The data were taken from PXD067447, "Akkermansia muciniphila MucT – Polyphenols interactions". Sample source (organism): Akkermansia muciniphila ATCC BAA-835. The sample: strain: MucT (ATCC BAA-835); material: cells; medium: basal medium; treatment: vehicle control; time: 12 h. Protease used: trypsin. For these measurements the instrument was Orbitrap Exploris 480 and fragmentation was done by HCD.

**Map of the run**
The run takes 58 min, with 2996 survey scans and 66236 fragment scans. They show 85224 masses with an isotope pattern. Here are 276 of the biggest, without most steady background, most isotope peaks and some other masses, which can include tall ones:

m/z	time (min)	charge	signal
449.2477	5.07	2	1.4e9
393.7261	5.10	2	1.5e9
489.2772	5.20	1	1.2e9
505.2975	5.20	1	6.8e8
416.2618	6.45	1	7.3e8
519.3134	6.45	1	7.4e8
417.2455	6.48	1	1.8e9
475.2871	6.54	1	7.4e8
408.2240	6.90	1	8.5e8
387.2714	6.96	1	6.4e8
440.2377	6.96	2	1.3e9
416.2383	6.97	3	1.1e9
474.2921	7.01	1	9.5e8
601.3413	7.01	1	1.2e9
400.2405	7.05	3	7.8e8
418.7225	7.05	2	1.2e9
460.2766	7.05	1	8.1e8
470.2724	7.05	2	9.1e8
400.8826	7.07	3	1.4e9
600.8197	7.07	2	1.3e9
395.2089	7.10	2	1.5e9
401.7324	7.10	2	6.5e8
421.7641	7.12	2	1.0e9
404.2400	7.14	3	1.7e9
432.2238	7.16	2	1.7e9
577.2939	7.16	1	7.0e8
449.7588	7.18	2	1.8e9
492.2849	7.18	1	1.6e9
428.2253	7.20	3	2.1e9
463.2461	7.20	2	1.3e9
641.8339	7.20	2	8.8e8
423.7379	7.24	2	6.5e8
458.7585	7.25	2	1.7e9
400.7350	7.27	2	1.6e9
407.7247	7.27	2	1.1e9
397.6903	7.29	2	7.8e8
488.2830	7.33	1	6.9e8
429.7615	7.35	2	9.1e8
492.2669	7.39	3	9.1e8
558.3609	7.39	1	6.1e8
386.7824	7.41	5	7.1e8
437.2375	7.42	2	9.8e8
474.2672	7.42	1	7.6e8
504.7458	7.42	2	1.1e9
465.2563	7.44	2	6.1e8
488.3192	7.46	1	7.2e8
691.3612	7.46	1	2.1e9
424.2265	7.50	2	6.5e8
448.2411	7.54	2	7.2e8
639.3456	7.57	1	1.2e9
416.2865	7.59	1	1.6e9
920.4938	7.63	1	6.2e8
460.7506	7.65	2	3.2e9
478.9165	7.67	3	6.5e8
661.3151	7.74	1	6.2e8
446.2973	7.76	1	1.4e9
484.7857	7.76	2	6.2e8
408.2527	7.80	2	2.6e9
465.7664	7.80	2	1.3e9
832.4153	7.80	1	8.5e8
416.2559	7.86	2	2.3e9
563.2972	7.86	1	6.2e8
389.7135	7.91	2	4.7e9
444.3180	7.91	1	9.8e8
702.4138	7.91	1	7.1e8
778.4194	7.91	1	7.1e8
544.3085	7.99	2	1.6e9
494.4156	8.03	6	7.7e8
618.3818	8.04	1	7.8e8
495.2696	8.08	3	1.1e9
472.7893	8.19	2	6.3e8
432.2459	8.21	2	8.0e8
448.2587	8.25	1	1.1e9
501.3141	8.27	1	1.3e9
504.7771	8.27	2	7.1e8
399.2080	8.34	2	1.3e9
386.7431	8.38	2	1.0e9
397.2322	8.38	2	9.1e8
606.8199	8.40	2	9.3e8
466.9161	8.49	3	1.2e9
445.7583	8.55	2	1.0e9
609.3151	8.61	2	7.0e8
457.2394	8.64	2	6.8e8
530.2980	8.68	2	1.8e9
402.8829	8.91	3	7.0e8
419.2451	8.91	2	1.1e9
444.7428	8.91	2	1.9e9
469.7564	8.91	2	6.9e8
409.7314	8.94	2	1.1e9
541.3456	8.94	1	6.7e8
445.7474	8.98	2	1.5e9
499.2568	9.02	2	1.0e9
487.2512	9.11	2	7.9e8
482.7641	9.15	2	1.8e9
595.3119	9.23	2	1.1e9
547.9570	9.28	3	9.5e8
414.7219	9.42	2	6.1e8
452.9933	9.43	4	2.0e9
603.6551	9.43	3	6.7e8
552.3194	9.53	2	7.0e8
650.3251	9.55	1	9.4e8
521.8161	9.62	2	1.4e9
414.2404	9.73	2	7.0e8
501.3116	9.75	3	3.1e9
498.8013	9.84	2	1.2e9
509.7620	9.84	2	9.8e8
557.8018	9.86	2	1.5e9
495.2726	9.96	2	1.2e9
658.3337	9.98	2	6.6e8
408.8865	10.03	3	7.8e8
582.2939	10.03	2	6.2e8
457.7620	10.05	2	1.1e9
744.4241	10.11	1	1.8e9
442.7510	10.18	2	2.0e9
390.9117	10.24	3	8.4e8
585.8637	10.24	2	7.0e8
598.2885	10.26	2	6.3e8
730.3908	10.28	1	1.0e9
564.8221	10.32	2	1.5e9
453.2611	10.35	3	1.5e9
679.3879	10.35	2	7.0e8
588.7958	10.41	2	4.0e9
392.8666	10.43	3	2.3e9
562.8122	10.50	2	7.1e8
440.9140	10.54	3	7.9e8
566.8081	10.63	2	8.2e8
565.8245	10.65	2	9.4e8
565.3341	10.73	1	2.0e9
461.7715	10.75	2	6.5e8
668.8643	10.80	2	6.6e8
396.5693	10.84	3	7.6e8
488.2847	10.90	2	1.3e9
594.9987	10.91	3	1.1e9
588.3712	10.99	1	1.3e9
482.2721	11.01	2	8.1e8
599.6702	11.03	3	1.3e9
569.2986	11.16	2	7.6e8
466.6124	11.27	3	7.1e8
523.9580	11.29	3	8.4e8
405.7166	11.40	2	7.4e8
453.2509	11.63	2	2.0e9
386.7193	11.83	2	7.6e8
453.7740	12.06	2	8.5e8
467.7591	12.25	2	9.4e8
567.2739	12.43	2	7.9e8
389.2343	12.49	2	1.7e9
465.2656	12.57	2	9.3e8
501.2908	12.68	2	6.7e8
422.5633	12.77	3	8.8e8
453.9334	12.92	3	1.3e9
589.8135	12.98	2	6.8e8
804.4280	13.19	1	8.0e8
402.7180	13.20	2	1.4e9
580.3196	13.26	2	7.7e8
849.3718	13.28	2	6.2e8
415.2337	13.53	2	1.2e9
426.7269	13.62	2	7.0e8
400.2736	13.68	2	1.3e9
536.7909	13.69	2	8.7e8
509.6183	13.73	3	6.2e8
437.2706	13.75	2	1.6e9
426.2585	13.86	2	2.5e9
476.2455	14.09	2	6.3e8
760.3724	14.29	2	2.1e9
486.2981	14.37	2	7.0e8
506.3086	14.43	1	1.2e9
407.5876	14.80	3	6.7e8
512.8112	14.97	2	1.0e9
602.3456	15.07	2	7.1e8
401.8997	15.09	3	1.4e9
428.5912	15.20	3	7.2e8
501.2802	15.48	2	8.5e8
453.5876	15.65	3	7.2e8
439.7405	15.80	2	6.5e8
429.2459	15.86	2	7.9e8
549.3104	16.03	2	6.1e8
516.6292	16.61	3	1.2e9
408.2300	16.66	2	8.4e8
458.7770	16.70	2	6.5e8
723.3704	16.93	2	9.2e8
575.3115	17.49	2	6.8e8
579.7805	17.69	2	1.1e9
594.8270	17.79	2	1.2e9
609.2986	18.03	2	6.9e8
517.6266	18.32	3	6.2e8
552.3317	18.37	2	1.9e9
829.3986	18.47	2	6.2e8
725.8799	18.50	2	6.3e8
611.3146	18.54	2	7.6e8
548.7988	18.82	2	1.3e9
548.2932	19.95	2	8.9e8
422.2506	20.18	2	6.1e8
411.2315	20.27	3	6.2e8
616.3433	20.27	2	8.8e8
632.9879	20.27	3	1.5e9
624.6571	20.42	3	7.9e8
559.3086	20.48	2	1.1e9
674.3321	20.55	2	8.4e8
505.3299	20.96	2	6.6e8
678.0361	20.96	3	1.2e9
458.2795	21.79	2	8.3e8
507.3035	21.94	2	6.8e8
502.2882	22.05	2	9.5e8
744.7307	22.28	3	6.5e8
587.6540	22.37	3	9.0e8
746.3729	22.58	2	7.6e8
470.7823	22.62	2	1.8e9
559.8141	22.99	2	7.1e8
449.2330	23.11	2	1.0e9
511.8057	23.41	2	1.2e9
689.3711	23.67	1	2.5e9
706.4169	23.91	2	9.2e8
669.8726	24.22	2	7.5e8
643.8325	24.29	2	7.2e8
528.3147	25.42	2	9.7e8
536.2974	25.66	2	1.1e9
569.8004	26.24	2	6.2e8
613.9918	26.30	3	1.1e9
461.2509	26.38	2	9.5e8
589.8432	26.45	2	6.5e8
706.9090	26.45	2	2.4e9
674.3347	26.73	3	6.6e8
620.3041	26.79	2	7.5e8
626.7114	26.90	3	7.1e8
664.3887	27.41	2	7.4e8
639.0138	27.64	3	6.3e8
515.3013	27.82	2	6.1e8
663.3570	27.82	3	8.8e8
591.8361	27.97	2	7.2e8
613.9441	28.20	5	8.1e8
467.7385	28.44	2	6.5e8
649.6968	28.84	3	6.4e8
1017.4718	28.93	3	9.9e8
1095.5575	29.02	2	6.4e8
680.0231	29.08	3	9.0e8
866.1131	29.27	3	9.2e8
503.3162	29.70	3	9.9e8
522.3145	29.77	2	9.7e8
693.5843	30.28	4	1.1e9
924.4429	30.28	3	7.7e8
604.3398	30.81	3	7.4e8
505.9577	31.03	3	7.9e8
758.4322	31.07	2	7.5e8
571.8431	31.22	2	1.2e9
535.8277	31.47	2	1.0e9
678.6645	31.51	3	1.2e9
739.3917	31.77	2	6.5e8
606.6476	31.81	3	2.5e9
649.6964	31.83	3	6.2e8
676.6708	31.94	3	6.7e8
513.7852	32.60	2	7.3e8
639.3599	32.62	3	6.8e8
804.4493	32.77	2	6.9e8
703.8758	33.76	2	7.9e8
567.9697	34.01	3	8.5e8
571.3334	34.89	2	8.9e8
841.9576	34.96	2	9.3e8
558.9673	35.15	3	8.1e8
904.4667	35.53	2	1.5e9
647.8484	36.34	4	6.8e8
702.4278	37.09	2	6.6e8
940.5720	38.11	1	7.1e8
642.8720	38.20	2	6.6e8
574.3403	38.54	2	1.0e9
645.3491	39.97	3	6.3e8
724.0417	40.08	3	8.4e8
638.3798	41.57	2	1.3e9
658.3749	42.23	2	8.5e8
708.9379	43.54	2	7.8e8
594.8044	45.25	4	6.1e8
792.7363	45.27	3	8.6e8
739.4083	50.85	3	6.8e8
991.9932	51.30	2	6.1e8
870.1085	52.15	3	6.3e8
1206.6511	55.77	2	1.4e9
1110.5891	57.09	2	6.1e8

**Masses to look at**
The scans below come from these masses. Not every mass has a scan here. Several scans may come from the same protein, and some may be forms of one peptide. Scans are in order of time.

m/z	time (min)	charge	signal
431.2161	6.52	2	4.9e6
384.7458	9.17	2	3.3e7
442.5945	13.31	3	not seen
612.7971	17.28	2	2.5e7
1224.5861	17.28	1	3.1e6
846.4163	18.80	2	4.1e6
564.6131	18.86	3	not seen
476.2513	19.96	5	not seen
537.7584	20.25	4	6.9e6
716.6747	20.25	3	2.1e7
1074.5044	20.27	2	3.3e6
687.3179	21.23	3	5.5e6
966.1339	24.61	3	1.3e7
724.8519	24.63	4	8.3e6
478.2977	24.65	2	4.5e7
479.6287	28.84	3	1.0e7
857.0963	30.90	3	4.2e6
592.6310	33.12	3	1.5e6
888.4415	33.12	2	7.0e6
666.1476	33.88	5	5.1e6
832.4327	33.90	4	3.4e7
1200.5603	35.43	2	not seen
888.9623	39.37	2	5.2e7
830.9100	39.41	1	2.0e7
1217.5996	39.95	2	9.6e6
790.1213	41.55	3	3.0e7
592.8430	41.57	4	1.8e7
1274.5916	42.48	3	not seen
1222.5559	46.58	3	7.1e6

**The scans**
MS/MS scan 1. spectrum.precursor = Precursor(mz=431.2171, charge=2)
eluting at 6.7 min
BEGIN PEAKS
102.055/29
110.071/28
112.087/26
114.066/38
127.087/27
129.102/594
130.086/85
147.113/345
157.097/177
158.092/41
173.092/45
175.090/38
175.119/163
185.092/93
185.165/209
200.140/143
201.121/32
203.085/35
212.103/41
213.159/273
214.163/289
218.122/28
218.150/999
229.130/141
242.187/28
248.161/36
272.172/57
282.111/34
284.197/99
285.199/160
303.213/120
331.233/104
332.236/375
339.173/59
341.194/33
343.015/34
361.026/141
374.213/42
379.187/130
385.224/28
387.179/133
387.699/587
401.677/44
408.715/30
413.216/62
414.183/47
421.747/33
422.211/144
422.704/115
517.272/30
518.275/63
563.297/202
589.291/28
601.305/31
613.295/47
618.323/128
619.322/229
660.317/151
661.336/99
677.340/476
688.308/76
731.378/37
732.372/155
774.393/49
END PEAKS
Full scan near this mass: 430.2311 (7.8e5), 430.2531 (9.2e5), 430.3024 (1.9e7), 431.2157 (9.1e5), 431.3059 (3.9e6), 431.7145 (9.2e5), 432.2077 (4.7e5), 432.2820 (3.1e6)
Possible peptides:
1. SPNMEKR - near certain
Protein: Type II and III secretion system protein (Amuc_1638, B2UM14)
Peak annotations:
imm E	102.06
imm R-17	112.09
a2	157.10
y1-17	158.09
y1	175.12
b2	185.09
b3-17	282.11
y2	303.21
y5^2+	339.17
y6-17^2+	379.19
y6^2+	387.70
p-18^2+	422.21
p-17^2+	422.70
y4	563.30
y5-17	660.32
y5	677.34
y6	774.39

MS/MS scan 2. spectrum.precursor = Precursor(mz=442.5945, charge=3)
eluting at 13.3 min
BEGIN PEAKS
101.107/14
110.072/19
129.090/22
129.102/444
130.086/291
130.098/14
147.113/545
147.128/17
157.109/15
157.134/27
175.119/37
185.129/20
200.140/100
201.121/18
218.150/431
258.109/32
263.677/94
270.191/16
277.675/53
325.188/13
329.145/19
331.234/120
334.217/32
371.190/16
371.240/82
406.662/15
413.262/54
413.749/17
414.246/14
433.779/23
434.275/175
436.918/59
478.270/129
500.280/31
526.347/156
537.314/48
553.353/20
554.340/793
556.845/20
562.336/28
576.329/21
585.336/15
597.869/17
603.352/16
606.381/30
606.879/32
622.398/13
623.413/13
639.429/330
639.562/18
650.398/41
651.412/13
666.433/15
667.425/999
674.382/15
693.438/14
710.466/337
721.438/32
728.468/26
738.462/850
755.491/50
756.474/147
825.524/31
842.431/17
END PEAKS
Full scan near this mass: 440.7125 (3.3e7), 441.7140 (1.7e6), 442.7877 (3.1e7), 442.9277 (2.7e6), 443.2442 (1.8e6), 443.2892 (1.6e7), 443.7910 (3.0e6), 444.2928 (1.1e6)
Possible peptides:
1. RTLEIARDPVR - very likely
Protein: Type II and III secretion system protein (Amuc_1638, B2UM14)
Peak annotations:
y1-18	157.11
y1	175.12
b3	371.24
y7^2+	413.75
p-17^3+	436.92
b8^2+	478.27
b4	500.28
b10^2+	576.33
y10^2+	585.34
Likely also present: RLNGILAK (2+), giving y1 147.11, y2 218.15, b2 270.19, y3 331.23, b5 554.34, b6 667.43, y7 728.47, b7 738.46

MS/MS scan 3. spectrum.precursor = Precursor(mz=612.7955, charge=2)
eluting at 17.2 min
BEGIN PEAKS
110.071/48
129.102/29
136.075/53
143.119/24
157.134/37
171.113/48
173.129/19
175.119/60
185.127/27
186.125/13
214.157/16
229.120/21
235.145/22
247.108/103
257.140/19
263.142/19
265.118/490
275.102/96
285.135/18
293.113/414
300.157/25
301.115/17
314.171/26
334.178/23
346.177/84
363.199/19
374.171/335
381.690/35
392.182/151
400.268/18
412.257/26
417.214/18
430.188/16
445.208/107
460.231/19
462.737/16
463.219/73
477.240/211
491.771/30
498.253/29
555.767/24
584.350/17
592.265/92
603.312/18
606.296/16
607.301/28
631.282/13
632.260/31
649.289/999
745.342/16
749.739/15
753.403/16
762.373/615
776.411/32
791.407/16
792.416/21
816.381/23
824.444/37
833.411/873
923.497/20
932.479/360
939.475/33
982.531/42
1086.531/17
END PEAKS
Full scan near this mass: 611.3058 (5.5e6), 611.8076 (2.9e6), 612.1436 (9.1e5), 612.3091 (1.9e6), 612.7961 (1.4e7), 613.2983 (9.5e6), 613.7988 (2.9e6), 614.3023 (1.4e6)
Possible peptides:
1. EYVALGDNSTR - near certain
Protein: Signal peptidase I (Amuc_1465, B2UL14)
Peak annotations:
imm Y	136.08
internal VA-28	143.12
internal AL-28	157.13
internal VA	171.11
y1	175.12
internal AL	185.13
a2	265.12
b2-18	275.10
b2	293.11
internal YVA	334.18
y3	363.20
b3-18	374.17
y7^2+	381.69
b3	392.18
y8^2+	417.21
b4-18	445.21
b4	463.22
y4	477.24
y5	592.27
y6-18	631.28
y6-17	632.26
y6	649.29
y7-17	745.34
y7	762.37
y8-17	816.38
y8	833.41
y9	932.48

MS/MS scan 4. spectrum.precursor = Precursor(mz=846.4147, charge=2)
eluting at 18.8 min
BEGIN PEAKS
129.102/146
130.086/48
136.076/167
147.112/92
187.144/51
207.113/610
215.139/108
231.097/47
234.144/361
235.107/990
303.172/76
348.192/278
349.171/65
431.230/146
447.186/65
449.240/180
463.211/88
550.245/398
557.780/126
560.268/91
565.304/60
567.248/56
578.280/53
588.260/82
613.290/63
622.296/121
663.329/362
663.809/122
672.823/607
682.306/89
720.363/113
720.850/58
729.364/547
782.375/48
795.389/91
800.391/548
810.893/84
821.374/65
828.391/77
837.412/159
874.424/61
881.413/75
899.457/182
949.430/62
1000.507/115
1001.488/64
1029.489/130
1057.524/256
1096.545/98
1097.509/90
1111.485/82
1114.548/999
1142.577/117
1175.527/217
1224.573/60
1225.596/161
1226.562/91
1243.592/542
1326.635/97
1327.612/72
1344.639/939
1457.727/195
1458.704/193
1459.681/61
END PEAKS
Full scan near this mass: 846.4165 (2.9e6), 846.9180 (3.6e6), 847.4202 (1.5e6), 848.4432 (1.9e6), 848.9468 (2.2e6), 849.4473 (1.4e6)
Possible peptides:
1. AYITEGGTVHLSNDSK - near certain
Protein: Signal peptidase I (Amuc_1465, B2UL14)
Peak annotations:
y1-18	129.10
y1-17	130.09
imm Y	136.08
y1	147.11
internal IT-28	187.14
a2	207.11
internal IT	215.14
internal TE	231.10
y2	234.14
b2	235.11
b3	348.19
y3	349.17
b4-18	431.23
b4	449.24
y4	463.21
y5	550.25
y11^2+	557.78
b5-18	560.27
b5	578.28
y12-18^2+	613.29
y12^2+	622.30
y6	663.33
y13^2+	672.82
y14-18^2+	720.36
b14-18^2+	720.85
y14^2+	729.36
y7-18	782.38
y7	800.39
y15^2+	810.89
p-18^2+	837.41
b9-18	874.42
y8	899.46
y9	1000.51
b10	1029.49
y10	1057.52
y11-18	1096.55
y11-17	1097.51
y11	1114.55
b11	1142.58
y12-18	1225.60
y12-17	1226.56
y12	1243.59
b13-17	1326.64
y13-17	1327.61
y13	1344.64
y14	1457.73
b14	1458.70

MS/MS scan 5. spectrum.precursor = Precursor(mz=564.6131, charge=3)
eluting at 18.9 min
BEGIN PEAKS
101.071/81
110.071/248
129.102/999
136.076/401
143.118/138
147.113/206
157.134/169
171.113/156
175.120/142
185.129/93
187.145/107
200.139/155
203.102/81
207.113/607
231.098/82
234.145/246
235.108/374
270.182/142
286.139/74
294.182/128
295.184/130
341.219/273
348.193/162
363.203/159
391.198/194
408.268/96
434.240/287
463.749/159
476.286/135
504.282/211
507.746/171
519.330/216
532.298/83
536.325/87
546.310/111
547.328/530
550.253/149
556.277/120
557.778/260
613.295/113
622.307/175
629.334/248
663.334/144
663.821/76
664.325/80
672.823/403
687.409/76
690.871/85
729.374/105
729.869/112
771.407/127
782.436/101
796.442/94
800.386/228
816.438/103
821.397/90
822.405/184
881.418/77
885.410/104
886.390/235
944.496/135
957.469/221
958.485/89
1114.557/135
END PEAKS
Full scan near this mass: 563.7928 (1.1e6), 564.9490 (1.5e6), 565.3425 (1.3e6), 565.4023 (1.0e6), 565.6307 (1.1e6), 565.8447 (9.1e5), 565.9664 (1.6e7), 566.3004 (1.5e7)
The same neutral mass as scan 4, in a different charge state and at about the same time. Recurring here: scan 4's y5, y6, y7, y11, y11^2+, y12^2+, y13^2+ and y14^2+.
Possible peptides:
1. AYITEGGTVHLSNDSK - near certain
Protein: Signal peptidase I (Amuc_1465, B2UL14)
Peak annotations:
imm H	110.07
y1-18	129.10
imm Y	136.08
y1	147.11
a2	207.11
y2	234.15
b2	235.11
b3	348.19
y5	550.25
y11^2+	557.78
y12-18^2+	613.30
y12^2+	622.31
y6	663.33
b13-17^2+	663.82
b13-17^2+ isotope	664.33
y13^2+	672.82
y14^2+	729.37
y14^2+ isotope	729.87
y7	800.39
y11	1114.56

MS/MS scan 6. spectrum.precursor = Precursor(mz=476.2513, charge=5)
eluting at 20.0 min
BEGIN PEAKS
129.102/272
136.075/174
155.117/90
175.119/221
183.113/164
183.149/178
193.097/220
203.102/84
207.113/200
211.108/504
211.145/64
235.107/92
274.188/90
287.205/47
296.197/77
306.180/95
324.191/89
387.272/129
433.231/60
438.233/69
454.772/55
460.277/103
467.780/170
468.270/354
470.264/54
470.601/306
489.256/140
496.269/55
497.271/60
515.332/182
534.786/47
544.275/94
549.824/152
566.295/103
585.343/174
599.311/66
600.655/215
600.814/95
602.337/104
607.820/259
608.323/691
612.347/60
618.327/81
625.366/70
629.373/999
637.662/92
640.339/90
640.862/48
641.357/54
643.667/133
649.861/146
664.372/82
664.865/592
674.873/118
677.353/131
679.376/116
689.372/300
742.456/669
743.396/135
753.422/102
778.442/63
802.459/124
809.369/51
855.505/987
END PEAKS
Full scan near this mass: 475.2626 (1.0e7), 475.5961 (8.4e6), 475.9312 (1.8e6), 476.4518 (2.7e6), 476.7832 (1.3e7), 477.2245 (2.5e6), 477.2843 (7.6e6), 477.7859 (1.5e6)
Possible peptides:
1. AYITEGGTVHLSNDSKRPYLR - very likely
Protein: Signal peptidase I (Amuc_1465, B2UL14)
Peak annotations:
imm Y	136.08
y1	175.12
a2	207.11
b2	235.11
y7^2+	460.28
y9-17^2+	566.30
y16^3+	600.66
y10^2+	618.33
y17^3+	643.67
y11^2+	674.87
y18^3+	677.35
y12^2+	743.40
Likely also present: KEAPAKLSLWQR (3+), giving y3 489.26, b5 497.27, y4 602.34, b6 625.37, y5 689.37, y6 802.46

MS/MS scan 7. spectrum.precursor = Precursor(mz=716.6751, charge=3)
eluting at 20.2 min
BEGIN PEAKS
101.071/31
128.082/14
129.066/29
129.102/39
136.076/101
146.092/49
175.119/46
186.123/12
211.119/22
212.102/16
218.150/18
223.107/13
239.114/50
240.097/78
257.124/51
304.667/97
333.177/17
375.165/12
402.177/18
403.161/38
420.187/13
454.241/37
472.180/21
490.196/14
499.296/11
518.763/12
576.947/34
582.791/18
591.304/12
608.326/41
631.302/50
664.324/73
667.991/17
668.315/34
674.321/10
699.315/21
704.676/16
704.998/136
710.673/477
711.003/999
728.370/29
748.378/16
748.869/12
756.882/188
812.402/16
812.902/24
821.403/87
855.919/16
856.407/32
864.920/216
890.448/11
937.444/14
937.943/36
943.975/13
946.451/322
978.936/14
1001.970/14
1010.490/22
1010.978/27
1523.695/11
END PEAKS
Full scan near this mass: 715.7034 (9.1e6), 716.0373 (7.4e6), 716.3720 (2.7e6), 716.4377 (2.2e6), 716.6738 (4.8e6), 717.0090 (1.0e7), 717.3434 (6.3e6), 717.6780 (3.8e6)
Possible peptides:
1. QQYSEGKYQEALDNYRR - near certain
Protein: Type II and III secretion system protein (Amuc_1638, B2UM14)
Peak annotations:
a1	101.07
imm Y	136.08
y1	175.12
internal GK	186.12
b2-18	239.11
b2-17	240.10
b2	257.12
y4^2+	304.67
b3-18	402.18
b3-17	403.16
b3	420.19
y7^2+	454.24
b4-17	490.20
y8^2+	518.76
y14^3+	576.95
y9^2+	582.79
y4-17	591.30
y4	608.33
y15^3+	631.30
y10^2+	664.32
p-18^3+	710.67
p-17^3+	711.00
y11^2+	728.37
y12^2+	756.88
y13-18^2+	812.40
y13-18^2+ isotope	812.90
y13^2+	821.40
y14-18^2+	855.92
y14-17^2+	856.41
y14^2+	864.92
y7-17	890.45
y15-18^2+	937.44
y15-17^2+	937.94
y15^2+	946.45
b16-17^2+	978.94
y16-17^2+	1001.97

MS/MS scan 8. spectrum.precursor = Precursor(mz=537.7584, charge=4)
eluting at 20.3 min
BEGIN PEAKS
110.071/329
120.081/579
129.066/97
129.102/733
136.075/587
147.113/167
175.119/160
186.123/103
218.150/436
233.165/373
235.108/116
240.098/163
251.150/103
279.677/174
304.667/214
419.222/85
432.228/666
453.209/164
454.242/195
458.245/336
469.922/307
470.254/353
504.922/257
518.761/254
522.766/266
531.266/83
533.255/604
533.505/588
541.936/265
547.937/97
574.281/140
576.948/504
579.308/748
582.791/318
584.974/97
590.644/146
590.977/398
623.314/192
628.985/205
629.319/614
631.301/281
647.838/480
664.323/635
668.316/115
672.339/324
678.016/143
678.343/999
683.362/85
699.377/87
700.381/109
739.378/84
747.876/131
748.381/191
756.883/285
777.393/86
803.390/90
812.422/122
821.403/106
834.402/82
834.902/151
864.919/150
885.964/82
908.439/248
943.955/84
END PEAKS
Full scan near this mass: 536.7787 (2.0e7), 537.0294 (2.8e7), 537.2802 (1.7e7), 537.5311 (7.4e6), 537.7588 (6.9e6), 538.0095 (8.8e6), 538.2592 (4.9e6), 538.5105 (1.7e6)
The same neutral mass as scan 7, at another charge and at about the same time. Recurring here: scan 7's y8^2+, y9^2+, y10^2+, y12^2+, y13^2+, y14^2+, y14^3+ and y15^3+.
Possible peptides:
1. QQYSEGKYQEALDNYRR - near certain
Protein: Type II and III secretion system protein (Amuc_1638, B2UM14)
Peak annotations:
imm Y	136.08
y1	175.12
b2-17	240.10
y4^2+	304.67
y7^2+	454.24
y12^3+	504.92
y8^2+	518.76
p-18^4+	533.26
p-17^4+	533.51
y13^3+	547.94
y9-17^2+	574.28
y14^3+	576.95
y9^2+	582.79
y15^3+	631.30
y10^2+	664.32
y12-18^2+	747.88
y12-18^2+ isotope	748.38
y12^2+	756.88
y13^2+	821.40
y14^2+	864.92

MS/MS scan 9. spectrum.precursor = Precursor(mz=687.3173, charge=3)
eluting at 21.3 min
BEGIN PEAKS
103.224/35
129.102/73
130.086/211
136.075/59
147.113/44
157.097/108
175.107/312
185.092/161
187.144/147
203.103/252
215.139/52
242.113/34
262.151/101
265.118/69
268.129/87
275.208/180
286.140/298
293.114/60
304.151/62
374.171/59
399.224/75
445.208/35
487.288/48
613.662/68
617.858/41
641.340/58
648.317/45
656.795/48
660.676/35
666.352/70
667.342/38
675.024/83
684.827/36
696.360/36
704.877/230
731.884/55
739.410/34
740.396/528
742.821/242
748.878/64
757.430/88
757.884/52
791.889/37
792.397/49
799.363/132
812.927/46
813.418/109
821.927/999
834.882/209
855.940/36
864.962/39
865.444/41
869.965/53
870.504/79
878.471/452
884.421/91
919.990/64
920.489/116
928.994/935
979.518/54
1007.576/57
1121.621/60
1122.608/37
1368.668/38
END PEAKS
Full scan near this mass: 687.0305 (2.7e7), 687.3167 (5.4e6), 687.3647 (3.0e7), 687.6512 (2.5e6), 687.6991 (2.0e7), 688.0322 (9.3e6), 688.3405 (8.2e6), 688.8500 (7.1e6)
Against scan 3, the neutral mass is about 835.35 Da heavier. The peaks in common include scan 3's b2. Shifted by that mass, divided by the ion's charge: scan 3's y7^2+ to 799.36 (y14^2+ here), y8^2+ to 834.88 (y15^2+ here).
Possible peptides:
1. EYVALGDNSTRENSFDSR - very likely
Protein: Signal peptidase I (Amuc_1465, B2UL14)
Peak annotations:
imm Y	136.08
y2	262.15
a2	265.12
b2	293.11
b3-18	374.17
b4-18	445.21
y11^2+	656.80
y13^2+	742.82
y14^2+	799.36
y15^2+	834.88
y16^2+	884.42

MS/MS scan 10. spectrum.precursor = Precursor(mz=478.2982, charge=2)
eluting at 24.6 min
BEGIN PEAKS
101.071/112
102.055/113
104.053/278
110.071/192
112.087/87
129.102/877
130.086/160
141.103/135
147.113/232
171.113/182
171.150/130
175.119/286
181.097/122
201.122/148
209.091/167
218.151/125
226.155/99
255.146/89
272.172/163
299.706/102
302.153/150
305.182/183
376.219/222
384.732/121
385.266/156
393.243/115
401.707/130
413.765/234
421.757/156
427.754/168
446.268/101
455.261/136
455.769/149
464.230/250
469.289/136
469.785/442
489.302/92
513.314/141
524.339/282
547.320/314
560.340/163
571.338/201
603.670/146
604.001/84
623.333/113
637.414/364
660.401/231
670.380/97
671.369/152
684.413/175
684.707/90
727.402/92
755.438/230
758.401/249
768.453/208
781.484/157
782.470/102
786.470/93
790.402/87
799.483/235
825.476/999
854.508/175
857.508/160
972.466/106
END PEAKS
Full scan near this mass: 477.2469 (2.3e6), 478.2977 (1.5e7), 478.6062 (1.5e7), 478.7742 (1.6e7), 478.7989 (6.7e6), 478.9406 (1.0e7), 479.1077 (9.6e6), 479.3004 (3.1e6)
Possible peptides:
1. LGMIRLPR - near certain
Protein: Type II and III secretion system protein (Amuc_1638, B2UM14)
Peak annotations:
imm M	104.05
imm R-17	112.09
b2	171.11
y1	175.12
y2-17	255.15
y2	272.17
b3	302.15
y6-17^2+	384.73
y6^2+	393.24
y7^2+	421.76
p-18^2+	469.29
p-17^2+	469.79
b5	571.34
y5-17	637.41
y6-17	768.45
y7-17	825.48

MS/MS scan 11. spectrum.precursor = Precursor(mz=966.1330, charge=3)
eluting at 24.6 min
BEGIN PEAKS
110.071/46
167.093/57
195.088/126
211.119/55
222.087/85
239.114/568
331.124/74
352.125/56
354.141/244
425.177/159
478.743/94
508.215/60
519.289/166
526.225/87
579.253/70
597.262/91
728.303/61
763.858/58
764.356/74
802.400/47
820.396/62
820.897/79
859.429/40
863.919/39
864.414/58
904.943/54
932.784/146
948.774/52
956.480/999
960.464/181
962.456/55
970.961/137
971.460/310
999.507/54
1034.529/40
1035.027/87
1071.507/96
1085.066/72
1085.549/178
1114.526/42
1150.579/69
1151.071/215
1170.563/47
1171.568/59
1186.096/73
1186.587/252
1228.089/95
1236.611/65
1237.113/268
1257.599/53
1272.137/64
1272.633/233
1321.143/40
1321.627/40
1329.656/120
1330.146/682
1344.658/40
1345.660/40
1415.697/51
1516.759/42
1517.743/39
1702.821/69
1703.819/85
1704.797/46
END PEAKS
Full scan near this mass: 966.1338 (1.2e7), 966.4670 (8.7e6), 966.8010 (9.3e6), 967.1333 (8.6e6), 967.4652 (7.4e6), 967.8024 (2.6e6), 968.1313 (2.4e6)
Possible peptides:
1. THDATAMTAAERGVNISVDPGPADSVSAR - near certain
Protein: Type II and III secretion system protein (Amuc_1638, B2UM14)
Peak annotations:
imm H	110.07
a2	211.12
b2	239.11
b3	354.14
b4	425.18
y10^2+	478.74
b5-18	508.22
y5	519.29
b5	526.23
b6-18	579.25
b6	597.26
b7	728.30
b15^2+	763.86
b15^2+ isotope	764.36
y8	802.40
b16^2+	820.40
b16^2+ isotope	820.90
y9	859.43
b17^2+	863.92
b17^2+ isotope	864.41
b18-17^2+	904.94
y10	956.48
p-17^3+	960.46
b19-17^2+	962.46
b19^2+	970.96
b19^2+ isotope	971.46
y21^2+	1034.53
y21^2+ isotope	1035.03
y11	1071.51
y23^2+	1150.58
y24^2+	1186.10
y25-17^2+	1228.09
y25^2+	1236.61
y13	1257.60
y26^2+	1272.14
y27^2+	1329.66

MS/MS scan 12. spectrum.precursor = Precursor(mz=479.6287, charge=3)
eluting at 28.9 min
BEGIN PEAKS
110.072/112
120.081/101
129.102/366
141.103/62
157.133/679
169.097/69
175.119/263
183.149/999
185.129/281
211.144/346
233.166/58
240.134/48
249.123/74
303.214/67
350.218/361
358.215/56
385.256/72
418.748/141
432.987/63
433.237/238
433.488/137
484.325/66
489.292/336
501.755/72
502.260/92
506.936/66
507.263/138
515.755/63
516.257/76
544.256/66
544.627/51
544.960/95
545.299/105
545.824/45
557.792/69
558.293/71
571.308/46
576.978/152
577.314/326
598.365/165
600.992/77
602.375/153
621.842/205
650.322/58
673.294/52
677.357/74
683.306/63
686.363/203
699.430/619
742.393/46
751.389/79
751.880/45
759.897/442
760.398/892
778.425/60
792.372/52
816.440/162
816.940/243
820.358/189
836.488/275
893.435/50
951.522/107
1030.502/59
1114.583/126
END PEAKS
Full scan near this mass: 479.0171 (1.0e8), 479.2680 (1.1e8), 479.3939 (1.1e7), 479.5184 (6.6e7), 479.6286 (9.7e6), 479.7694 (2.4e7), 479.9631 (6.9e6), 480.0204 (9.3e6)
Possible peptides:
1. RITLNLQNVPLR - very likely
Protein: Type II and III secretion system protein (Amuc_1638, B2UM14)
Peak annotations:
y1	175.12
y3	385.26
b4	484.33
b5	598.37
Likely also present: LAPIFEKYDHPLWKR (4+), giving b2 185.13, y2 303.21, y3 489.29, y4 602.38, y5 699.43, y6 836.49, y7 951.52, y8 1114.58

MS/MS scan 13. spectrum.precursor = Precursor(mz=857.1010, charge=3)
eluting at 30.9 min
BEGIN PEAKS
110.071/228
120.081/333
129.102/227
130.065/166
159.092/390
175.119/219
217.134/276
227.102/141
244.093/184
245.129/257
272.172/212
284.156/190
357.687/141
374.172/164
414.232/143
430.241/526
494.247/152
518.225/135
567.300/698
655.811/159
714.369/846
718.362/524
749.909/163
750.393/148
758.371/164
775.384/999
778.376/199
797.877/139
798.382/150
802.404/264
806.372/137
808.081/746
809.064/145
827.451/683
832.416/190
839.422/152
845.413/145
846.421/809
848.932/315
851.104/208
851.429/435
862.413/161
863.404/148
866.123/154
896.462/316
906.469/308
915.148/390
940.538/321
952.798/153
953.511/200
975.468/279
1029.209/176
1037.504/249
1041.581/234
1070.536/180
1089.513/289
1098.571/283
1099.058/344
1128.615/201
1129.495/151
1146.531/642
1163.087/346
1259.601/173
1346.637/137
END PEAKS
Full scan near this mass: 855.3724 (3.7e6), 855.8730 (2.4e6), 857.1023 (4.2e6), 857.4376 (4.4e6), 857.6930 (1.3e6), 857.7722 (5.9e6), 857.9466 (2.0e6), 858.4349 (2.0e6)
Possible peptides:
1. FPEGSFIKYNSGNSTLLFHGTPR - near certain
Protein: Type II and III secretion system protein (Amuc_1638, B2UM14)
Peak annotations:
imm H	110.07
imm F	120.08
y1	175.12
a2	217.13
internal PE	227.10
b2	245.13
y2	272.17
y5^2+	284.16
y6^2+	357.69
b3	374.17
y7^2+	414.23
y4	430.24
b5	518.23
y5	567.30
b12-17^2+	655.81
y6	714.37
b7	778.38
b15-18^2+	806.37
y22^3+	808.08
y7	827.45
y15^2+	832.42
p-18^3+	851.10
p-17^3+	851.43
b16-17^2+	863.40
y16^2+	896.46
b8	906.47
y8	940.54
y9	1041.58
b19^2+	1070.54
y20^2+	1098.57
y10	1128.62
y21^2+	1163.09
Likely also present: NKNHPCVIMWSLGNEAGPGQNFR (3+), giving b4 494.25, y6 718.36, y7 775.38, y8 846.42, y9 975.47, b9 1037.50, y10 1089.51, y11 1146.53

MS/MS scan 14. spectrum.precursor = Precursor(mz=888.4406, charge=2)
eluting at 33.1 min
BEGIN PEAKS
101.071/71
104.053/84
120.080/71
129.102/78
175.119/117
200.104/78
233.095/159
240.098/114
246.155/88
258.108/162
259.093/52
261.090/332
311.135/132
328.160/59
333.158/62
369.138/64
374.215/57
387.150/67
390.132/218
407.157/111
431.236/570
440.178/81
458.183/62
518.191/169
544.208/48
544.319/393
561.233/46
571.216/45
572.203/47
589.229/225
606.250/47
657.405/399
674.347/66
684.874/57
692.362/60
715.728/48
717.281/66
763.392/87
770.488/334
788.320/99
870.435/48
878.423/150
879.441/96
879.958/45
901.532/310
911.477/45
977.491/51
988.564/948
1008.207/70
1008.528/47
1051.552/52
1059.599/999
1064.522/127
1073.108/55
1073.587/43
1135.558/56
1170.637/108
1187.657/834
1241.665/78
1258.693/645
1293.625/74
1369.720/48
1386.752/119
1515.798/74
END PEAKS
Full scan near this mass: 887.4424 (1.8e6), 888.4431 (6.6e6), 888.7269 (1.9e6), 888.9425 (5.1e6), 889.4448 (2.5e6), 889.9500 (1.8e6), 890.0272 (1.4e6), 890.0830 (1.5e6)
Possible peptides:
1. MEEQAQASMLLLGQAR - near certain
Protein: Type II and III secretion system protein (Amuc_1638, B2UM14)
Peak annotations:
imm Q	101.07
imm M	104.05
y1	175.12
internal QA	200.10
a2	233.10
internal EQ-18	240.10
y2	246.16
internal EQ	258.11
internal EE	259.09
b2	261.09
internal QAQ	328.16
internal EEQ-18	369.14
y3	374.22
internal EEQ	387.15
b3	390.13
y4	431.24
b4	518.19
y5	544.32
a5	561.23
b5-18	571.22
b5-17	572.20
b5	589.23
y6	657.41
y13-18^2+	684.87
b6	717.28
y7	770.49
b7	788.32
p-18^2+	879.44
y8	901.53
y9	988.56
y10	1059.60
y11-17	1170.64
y11	1187.66
y12-17	1241.67
y12	1258.69
y13-17	1369.72
y13	1386.75
y14	1515.80

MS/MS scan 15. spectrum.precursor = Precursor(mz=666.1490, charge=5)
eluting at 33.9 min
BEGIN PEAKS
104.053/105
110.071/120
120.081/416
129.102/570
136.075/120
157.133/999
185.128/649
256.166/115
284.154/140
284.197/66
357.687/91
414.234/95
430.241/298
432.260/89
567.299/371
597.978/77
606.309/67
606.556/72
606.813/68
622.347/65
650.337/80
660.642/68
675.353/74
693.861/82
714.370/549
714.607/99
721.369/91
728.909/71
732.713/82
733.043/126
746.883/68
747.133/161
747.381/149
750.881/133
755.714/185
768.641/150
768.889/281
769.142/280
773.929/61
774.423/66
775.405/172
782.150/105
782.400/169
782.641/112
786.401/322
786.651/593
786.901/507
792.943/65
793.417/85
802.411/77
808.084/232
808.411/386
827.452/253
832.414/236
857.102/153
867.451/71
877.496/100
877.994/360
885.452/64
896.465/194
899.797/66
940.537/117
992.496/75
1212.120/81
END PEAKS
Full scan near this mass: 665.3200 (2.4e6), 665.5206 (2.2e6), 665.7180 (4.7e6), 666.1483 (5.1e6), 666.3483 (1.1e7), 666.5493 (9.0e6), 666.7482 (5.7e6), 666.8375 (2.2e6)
Against scan 13, this peptide measures about 757.43 Da heavier. Shared peaks include scan 13's y6, y6^2+, y7, y7^2+, y8, y15^2+, y16^2+ and y22^3+.
Possible peptides:
1. ALASMGVKFPEGSFIKYNSGNSTLLFHGTPR - near certain
Protein: Type II and III secretion system protein (Amuc_1638, B2UM14)
Peak annotations:
imm M	104.05
imm H	110.07
imm F	120.08
imm Y	136.08
a2	157.13
b2	185.13
b3	256.17
y5^2+	284.15
y6^2+	357.69
y7^2+	414.23
y4	430.24
internal GVKF	432.26
y5	567.30
y16^3+	597.98
y13^2+	693.86
y6	714.37
y20^3+	732.71
y20^3+ isotope	733.04
y14^2+	750.88
y22^3+	808.08
y7	827.45
y15^2+	832.41
y23^3+	857.10
y16^2+	896.47
y24^3+	899.80
y8	940.54

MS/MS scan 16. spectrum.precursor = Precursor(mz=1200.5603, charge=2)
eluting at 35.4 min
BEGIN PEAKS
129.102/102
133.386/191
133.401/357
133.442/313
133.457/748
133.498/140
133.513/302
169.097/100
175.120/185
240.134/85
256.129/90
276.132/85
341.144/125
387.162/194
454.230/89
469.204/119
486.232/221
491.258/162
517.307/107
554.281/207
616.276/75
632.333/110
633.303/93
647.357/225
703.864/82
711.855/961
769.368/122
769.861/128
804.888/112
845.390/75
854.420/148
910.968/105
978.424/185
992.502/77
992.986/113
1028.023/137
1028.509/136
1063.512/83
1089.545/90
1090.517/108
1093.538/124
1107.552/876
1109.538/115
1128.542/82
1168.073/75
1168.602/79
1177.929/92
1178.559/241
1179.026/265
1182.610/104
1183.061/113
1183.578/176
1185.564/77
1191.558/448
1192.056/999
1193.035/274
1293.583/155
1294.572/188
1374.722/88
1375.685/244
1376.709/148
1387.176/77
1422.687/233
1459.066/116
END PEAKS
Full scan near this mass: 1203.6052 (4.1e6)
Possible peptides:
1. SGNQVFTEDSIDSMIERGTSAR - very likely
Protein: Type II and III secretion system protein (Amuc_1638, B2UM14)
Peak annotations:
y1	175.12
b4	387.16
b5-17	469.20
b5	486.23
y5	491.26
b6-17	616.28
b6	633.30
y6	647.36
y13^2+	711.86
y14^2+	769.37
b8-18	845.39
b9	978.42
y10-18	1089.55
y10-17	1090.52
y10	1107.55
y20^2+	1128.54
p-18^2+	1191.56
p-17^2+	1192.06
b12	1293.58
y13	1422.69

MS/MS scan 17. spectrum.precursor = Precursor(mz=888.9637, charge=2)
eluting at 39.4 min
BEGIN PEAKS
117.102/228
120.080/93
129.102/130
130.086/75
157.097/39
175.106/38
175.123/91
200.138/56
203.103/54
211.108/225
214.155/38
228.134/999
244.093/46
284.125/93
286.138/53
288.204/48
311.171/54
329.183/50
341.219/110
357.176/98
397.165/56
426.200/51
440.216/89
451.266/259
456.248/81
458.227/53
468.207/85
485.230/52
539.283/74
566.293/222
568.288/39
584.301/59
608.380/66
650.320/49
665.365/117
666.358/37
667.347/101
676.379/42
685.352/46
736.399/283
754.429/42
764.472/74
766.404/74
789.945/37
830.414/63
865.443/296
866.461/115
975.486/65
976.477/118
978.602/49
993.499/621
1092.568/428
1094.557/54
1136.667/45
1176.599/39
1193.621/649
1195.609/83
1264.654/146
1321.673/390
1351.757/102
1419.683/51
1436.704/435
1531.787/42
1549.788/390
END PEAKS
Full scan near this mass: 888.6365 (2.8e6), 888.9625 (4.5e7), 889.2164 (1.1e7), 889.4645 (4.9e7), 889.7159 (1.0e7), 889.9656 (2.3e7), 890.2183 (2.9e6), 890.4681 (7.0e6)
Possible peptides:
1. VQLDGATVQEAVDYLR - near certain
Protein: Type II and III secretion system protein (Amuc_1638, B2UM14)
Peak annotations:
a2	200.14
b2-17	211.11
b2	228.13
internal DGA	244.09
internal LDG	286.14
y2	288.20
internal TVQ-18	311.17
internal TVQ	329.18
b3	341.22
internal QLD	357.18
y3	451.27
b4	456.25
internal TVQE	458.23
y4	566.29
b6	584.30
y5	665.37
b7-18	667.35
b7	685.35
y6	736.40
b8-18	766.40
y15-18^2+	830.41
y7	865.44
y8-18	975.49
y8-17	976.48
y8	993.50
y9	1092.57
b11-18	1094.56
y10-17	1176.60
y10	1193.62
y11	1264.65
y12	1321.67
y13-17	1419.68
y13	1436.70
y14-18	1531.79
y14	1549.79

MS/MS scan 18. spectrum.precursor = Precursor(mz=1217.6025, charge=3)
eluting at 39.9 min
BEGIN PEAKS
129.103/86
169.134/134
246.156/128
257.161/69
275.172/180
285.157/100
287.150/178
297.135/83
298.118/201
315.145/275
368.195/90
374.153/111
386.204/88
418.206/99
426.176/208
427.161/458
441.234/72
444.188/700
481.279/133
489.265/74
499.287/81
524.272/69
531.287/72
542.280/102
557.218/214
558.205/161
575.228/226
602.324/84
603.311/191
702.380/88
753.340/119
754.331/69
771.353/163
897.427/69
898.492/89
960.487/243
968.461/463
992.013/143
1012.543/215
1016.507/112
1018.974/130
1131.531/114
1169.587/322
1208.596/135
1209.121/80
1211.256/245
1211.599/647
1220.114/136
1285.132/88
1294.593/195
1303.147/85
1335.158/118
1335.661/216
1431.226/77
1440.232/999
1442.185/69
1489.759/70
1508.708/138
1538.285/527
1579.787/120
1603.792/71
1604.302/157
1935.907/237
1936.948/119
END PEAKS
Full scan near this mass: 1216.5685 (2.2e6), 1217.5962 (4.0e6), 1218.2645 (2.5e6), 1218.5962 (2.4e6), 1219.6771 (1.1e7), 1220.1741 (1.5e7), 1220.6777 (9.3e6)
Possible peptides:
1. QWEMPVPLTETPEEPASFSRPLDNPVVNVDQK at M+1 - very likely
Protein: Type II and III secretion system protein (Amuc_1638, B2UM14)
Peak annotations:
y1-18	129.10
y2-18	257.16
y2	275.17
a2	287.15
b2-18	297.14
b2-17	298.12
b2	315.15
b3-18	426.18
b3-17	427.16
y8-17^2+	441.23
b3	444.19
y4	489.27
internal PLTET	542.28
b4-18	557.22
b4-17	558.21
b4	575.23
y5	603.31
y6	702.38
b6-18	753.34
b6-17	754.33
b6	771.35
y8	898.49
y18^2+	992.01
y9	1012.54
y21^2+	1169.59
p-18^3+	1211.26
p-18^3+ isotope	1211.60
y22^2+	1220.11
y24^2+	1335.16
y24^2+ isotope	1335.66
y26-18^2+	1431.23
y26^2+	1440.23
y27^2+	1489.76
y28^2+	1538.29
y29^2+	1603.79
y29^2+ isotope	1604.30

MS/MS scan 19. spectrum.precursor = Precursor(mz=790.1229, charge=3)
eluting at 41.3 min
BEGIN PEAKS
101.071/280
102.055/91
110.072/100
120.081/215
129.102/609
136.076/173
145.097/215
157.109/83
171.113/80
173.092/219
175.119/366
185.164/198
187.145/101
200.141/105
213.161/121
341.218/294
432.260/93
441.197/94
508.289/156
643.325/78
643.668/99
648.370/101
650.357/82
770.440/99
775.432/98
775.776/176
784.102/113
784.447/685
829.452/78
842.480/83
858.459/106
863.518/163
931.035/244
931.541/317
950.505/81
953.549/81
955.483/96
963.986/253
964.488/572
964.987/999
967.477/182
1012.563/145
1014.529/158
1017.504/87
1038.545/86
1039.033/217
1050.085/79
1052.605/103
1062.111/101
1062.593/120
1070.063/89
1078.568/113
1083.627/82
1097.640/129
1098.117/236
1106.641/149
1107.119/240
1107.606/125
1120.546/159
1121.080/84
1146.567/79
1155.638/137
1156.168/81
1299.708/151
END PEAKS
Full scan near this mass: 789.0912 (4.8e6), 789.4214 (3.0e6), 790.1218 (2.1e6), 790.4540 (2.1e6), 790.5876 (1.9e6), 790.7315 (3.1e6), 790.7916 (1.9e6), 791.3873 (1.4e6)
Possible peptides:
1. RITLNLQNVPLREALEYVAR - near certain
Protein: Type II and III secretion system protein (Amuc_1638, B2UM14)
Peak annotations:
imm Q	101.07
imm E	102.06
imm Y	136.08
y1-18	157.11
y1	175.12
internal LNL	341.22
y4	508.29
y11-17^2+	650.36
p-18^3+	784.10
p-17^3+	784.45
y14^2+	829.45
b16^2+	931.04
b16^2+ isotope	931.54
y8	950.51
b8	953.55
b17^2+	1012.56
y18^2+	1050.09
b9	1052.61
b18^2+	1062.11
b19^2+	1097.64
y19-17^2+	1098.12
y19^2+	1106.64
y11-17	1299.71

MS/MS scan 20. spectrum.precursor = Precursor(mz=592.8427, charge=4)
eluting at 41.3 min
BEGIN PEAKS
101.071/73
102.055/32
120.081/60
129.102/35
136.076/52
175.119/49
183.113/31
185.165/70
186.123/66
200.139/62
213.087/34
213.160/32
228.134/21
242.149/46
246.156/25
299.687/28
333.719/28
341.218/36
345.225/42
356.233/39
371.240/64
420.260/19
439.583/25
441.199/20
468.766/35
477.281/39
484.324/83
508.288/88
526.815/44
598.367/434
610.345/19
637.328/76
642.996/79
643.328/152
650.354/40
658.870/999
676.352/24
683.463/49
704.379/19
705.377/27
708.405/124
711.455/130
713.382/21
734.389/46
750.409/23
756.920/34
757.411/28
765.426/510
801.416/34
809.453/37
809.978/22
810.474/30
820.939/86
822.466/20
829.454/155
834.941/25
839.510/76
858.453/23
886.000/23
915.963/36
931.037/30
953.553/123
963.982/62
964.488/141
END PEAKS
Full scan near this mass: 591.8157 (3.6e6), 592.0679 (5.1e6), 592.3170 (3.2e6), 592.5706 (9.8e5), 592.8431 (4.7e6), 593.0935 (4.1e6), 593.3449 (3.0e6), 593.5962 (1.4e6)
Same neutral mass as scan 19, at another charge and at about the same time. Recurring here: scan 19's b8, b16^2+, y1, y4 and y14^2+.
Possible peptides:
1. RITLNLQNVPLREALEYVAR - near certain
Protein: Type II and III secretion system protein (Amuc_1638, B2UM14)
Peak annotations:
imm Q	101.07
imm E	102.06
imm Y	136.08
y1	175.12
b3^2+	186.12
internal LN-28	200.14
internal LN	228.13
internal LQ	242.15
y2	246.16
b5^2+	299.69
internal LNL	341.22
y3	345.23
b6^2+	356.23
b3	371.24
b7^2+	420.26
y11^3+	439.58
b8-17^2+	468.77
b8^2+	477.28
b4	484.32
y4	508.29
b9^2+	526.82
b5	598.37
y10^2+	610.35
y5	637.33
y11-17^2+	650.35
y11^2+	658.87
y12^2+	708.41
b6	711.46
y6	750.41
y13-17^2+	756.92
y13^2+	765.43
b14^2+	809.98
b14^2+ isotope	810.47
y14-17^2+	820.94
y14^2+	829.45
b7	839.51
y15^2+	886.00
b16^2+	931.04
b8	953.55

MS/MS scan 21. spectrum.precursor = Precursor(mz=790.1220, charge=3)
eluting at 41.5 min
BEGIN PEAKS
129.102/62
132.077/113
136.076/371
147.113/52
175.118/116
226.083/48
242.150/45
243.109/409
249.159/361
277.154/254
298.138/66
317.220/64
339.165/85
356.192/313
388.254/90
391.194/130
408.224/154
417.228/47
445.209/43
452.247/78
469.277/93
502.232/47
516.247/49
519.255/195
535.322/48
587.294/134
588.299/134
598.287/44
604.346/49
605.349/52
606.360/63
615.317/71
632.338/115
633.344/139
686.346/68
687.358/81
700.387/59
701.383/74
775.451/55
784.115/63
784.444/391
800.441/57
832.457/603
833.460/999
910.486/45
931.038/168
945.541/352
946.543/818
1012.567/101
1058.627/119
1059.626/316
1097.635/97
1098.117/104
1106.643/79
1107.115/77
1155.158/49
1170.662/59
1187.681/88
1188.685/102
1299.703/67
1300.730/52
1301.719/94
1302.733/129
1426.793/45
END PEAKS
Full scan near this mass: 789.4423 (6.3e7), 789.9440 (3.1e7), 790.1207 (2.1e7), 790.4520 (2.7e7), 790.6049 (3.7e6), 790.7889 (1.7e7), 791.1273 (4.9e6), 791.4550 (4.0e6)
Same precursor as scan 19 and at about the same time. The peaks in common include that scan's b16^2+, b17^2+, b19^2+, y1 and y19^2+.
Possible peptides:
1. RITLNLQNVPLREALEYVAR - toss-up
Protein: Type II and III secretion system protein (Amuc_1638, B2UM14), if the peptide is right
Peak annotations:
imm Y	136.08
y1	175.12
p-18^3+	784.12
p-17^3+	784.44
b16^2+	931.04
b17^2+	1012.57
b19^2+	1097.64
y19-17^2+	1098.12
y19^2+	1106.64
y11-17	1299.70
Likely also present: YLNQILPEAFAAVK (2+), giving y1 147.11, b2 277.15, y3 317.22, y4 388.25, b4 519.26, y5 535.32, y6 606.36, b5 632.34, y8 832.46, y9 945.54, y10 1058.63, y12 1300.73

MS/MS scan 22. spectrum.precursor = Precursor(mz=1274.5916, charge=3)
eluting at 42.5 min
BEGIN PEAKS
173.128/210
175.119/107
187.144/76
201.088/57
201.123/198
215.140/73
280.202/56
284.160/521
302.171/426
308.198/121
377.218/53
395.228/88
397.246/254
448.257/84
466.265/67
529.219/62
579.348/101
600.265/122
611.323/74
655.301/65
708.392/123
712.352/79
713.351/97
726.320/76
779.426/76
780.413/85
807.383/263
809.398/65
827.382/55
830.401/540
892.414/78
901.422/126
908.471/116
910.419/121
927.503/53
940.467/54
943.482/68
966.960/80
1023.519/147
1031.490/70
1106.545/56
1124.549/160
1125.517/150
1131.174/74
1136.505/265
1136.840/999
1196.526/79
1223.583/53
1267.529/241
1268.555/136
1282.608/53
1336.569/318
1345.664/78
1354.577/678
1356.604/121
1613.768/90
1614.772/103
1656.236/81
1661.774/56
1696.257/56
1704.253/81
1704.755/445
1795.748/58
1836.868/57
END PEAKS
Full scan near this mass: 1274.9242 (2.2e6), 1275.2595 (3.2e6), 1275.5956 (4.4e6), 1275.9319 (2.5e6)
Possible peptides:
1. SITLPPGFFSGLSEDSGAENSDPFSSGDSGSSGMTLKR - toss-up
Protein: Type II and III secretion system protein (Amuc_1638, B2UM14), if the peptide is right
Peak annotations:
a2	173.13
y1	175.12
b2	201.12
b3-18	284.16
b3	302.17
internal LPP	308.20
b4-18	397.25
y16^2+	807.38
y10	1023.52
y13	1282.61
y16	1613.77
y16 isotope	1614.77
y34^2+	1704.25

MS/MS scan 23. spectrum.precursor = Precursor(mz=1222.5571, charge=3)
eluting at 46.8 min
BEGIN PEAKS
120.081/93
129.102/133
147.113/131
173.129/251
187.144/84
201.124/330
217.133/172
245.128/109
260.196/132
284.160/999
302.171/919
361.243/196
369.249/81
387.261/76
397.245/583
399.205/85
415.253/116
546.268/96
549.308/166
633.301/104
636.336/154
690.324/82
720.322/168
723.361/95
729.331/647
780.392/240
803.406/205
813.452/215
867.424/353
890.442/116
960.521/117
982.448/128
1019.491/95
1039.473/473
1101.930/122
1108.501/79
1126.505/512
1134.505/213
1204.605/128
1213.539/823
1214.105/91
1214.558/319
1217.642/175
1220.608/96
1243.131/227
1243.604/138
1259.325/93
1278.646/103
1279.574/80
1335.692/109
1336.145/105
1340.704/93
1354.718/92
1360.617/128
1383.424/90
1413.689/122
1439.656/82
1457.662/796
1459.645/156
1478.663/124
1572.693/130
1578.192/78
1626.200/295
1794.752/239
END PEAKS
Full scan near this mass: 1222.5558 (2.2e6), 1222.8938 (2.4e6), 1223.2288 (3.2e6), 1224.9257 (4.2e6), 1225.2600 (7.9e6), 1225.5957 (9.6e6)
Possible peptides:
1. SITLPPGFFSGLSEDSGAENSDPFSSGDSGSSGMTLK - near certain
Protein: Type II and III secretion system protein (Amuc_1638, B2UM14)
Peak annotations:
imm F	120.08
y1-18	129.10
y1	147.11
a2	173.13
b2	201.12
internal PF-28	217.13
internal PF	245.13
y2	260.20
b3-18	284.16
b3	302.17
y3	361.24
a4	387.26
b4-18	397.25
internal PPGF	399.21
b4	415.25
internal PPGFF	546.27
y5	549.31
internal PPGFFS	633.30
y6	636.34
y15-18^2+	720.32
y7	723.36
y15^2+	729.33
y8	780.39
b8	813.45
y9	867.42
b9	960.52
y10	982.45
y11	1039.47
y12-18	1108.50
y12	1126.51
y13	1213.54
b12	1217.64
y14	1360.62
y15-18	1439.66
y15	1457.66
y16	1572.69
y33^2+	1626.20

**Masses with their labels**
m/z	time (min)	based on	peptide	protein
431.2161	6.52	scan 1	SPNMEKR	Type II and III secretion system protein (B2UM14)
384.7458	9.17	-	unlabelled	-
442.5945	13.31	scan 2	RTLEIARDPVR	Type II and III secretion system protein (B2UM14)
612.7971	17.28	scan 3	EYVALGDNSTR	Signal peptidase I (B2UL14)
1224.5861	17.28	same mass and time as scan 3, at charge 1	EYVALGDNSTR	Signal peptidase I (B2UL14)
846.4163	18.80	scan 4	AYITEGGTVHLSNDSK	Signal peptidase I (B2UL14)
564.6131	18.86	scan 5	AYITEGGTVHLSNDSK	Signal peptidase I (B2UL14)
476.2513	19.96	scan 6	AYITEGGTVHLSNDSKRPYLR	Signal peptidase I (B2UL14)
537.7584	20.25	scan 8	QQYSEGKYQEALDNYRR	Type II and III secretion system protein (B2UM14)
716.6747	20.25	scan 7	QQYSEGKYQEALDNYRR	Type II and III secretion system protein (B2UM14)
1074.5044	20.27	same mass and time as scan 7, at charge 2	QQYSEGKYQEALDNYRR	Type II and III secretion system protein (B2UM14)
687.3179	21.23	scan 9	EYVALGDNSTRENSFDSR	Signal peptidase I (B2UL14)
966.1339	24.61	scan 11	THDATAMTAAERGVNISVDPGPADSVSAR	Type II and III secretion system protein (B2UM14)
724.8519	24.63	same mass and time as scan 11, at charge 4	THDATAMTAAERGVNISVDPGPADSVSAR	Type II and III secretion system protein (B2UM14)
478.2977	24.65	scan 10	LGMIRLPR	Type II and III secretion system protein (B2UM14)
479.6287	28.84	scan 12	RITLNLQNVPLR	Type II and III secretion system protein (B2UM14)
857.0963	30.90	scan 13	FPEGSFIKYNSGNSTLLFHGTPR	Type II and III secretion system protein (B2UM14)
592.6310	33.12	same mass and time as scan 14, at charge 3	MEEQAQASMLLLGQAR	Type II and III secretion system protein (B2UM14)
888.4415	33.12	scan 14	MEEQAQASMLLLGQAR	Type II and III secretion system protein (B2UM14)
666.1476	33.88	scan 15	ALASMGVKFPEGSFIKYNSGNSTLLFHGTPR	Type II and III secretion system protein (B2UM14)
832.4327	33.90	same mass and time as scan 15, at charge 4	ALASMGVKFPEGSFIKYNSGNSTLLFHGTPR	Type II and III secretion system protein (B2UM14)
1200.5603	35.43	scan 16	SGNQVFTEDSIDSMIERGTSAR	Type II and III secretion system protein (B2UM14)
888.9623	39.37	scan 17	VQLDGATVQEAVDYLR	Type II and III secretion system protein (B2UM14)
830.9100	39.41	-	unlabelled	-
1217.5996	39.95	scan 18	QWEMPVPLTETPEEPASFSRPLDNPVVNVDQK at M+1	Type II and III secretion system protein (B2UM14)
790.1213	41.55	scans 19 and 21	RITLNLQNVPLREALEYVAR	Type II and III secretion system protein (B2UM14)
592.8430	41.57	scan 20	RITLNLQNVPLREALEYVAR	Type II and III secretion system protein (B2UM14)
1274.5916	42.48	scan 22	SITLPPGFFSGLSEDSGAENSDPFSSGDSGSSGMTLKR (uncertain)	Type II and III secretion system protein (B2UM14), if the peptide is right
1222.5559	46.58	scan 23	SITLPPGFFSGLSEDSGAENSDPFSSGDSGSSGMTLK	Type II and III secretion system protein (B2UM14)

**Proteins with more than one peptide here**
- Scans 1, 2, 7, 8, 10, 11, 12, 13, 14, 15, 16, 17, 18, 19, 20 and 23: 14 peptides of Type II and III secretion system protein (Amuc_1638, B2UM14). These scans cover residues 37-69, 77-83, 130-140, 225-280, 285-313, 319-338, 367-403, 410-440 and 530-551 of its 833 residues. Scans 21 and 22 may belong here too.
- Scans 3, 4, 5, 6 and 9: 4 peptides of Signal peptidase I (Amuc_1465, B2UL14). These scans cover residues 364-402 of its 431 residues.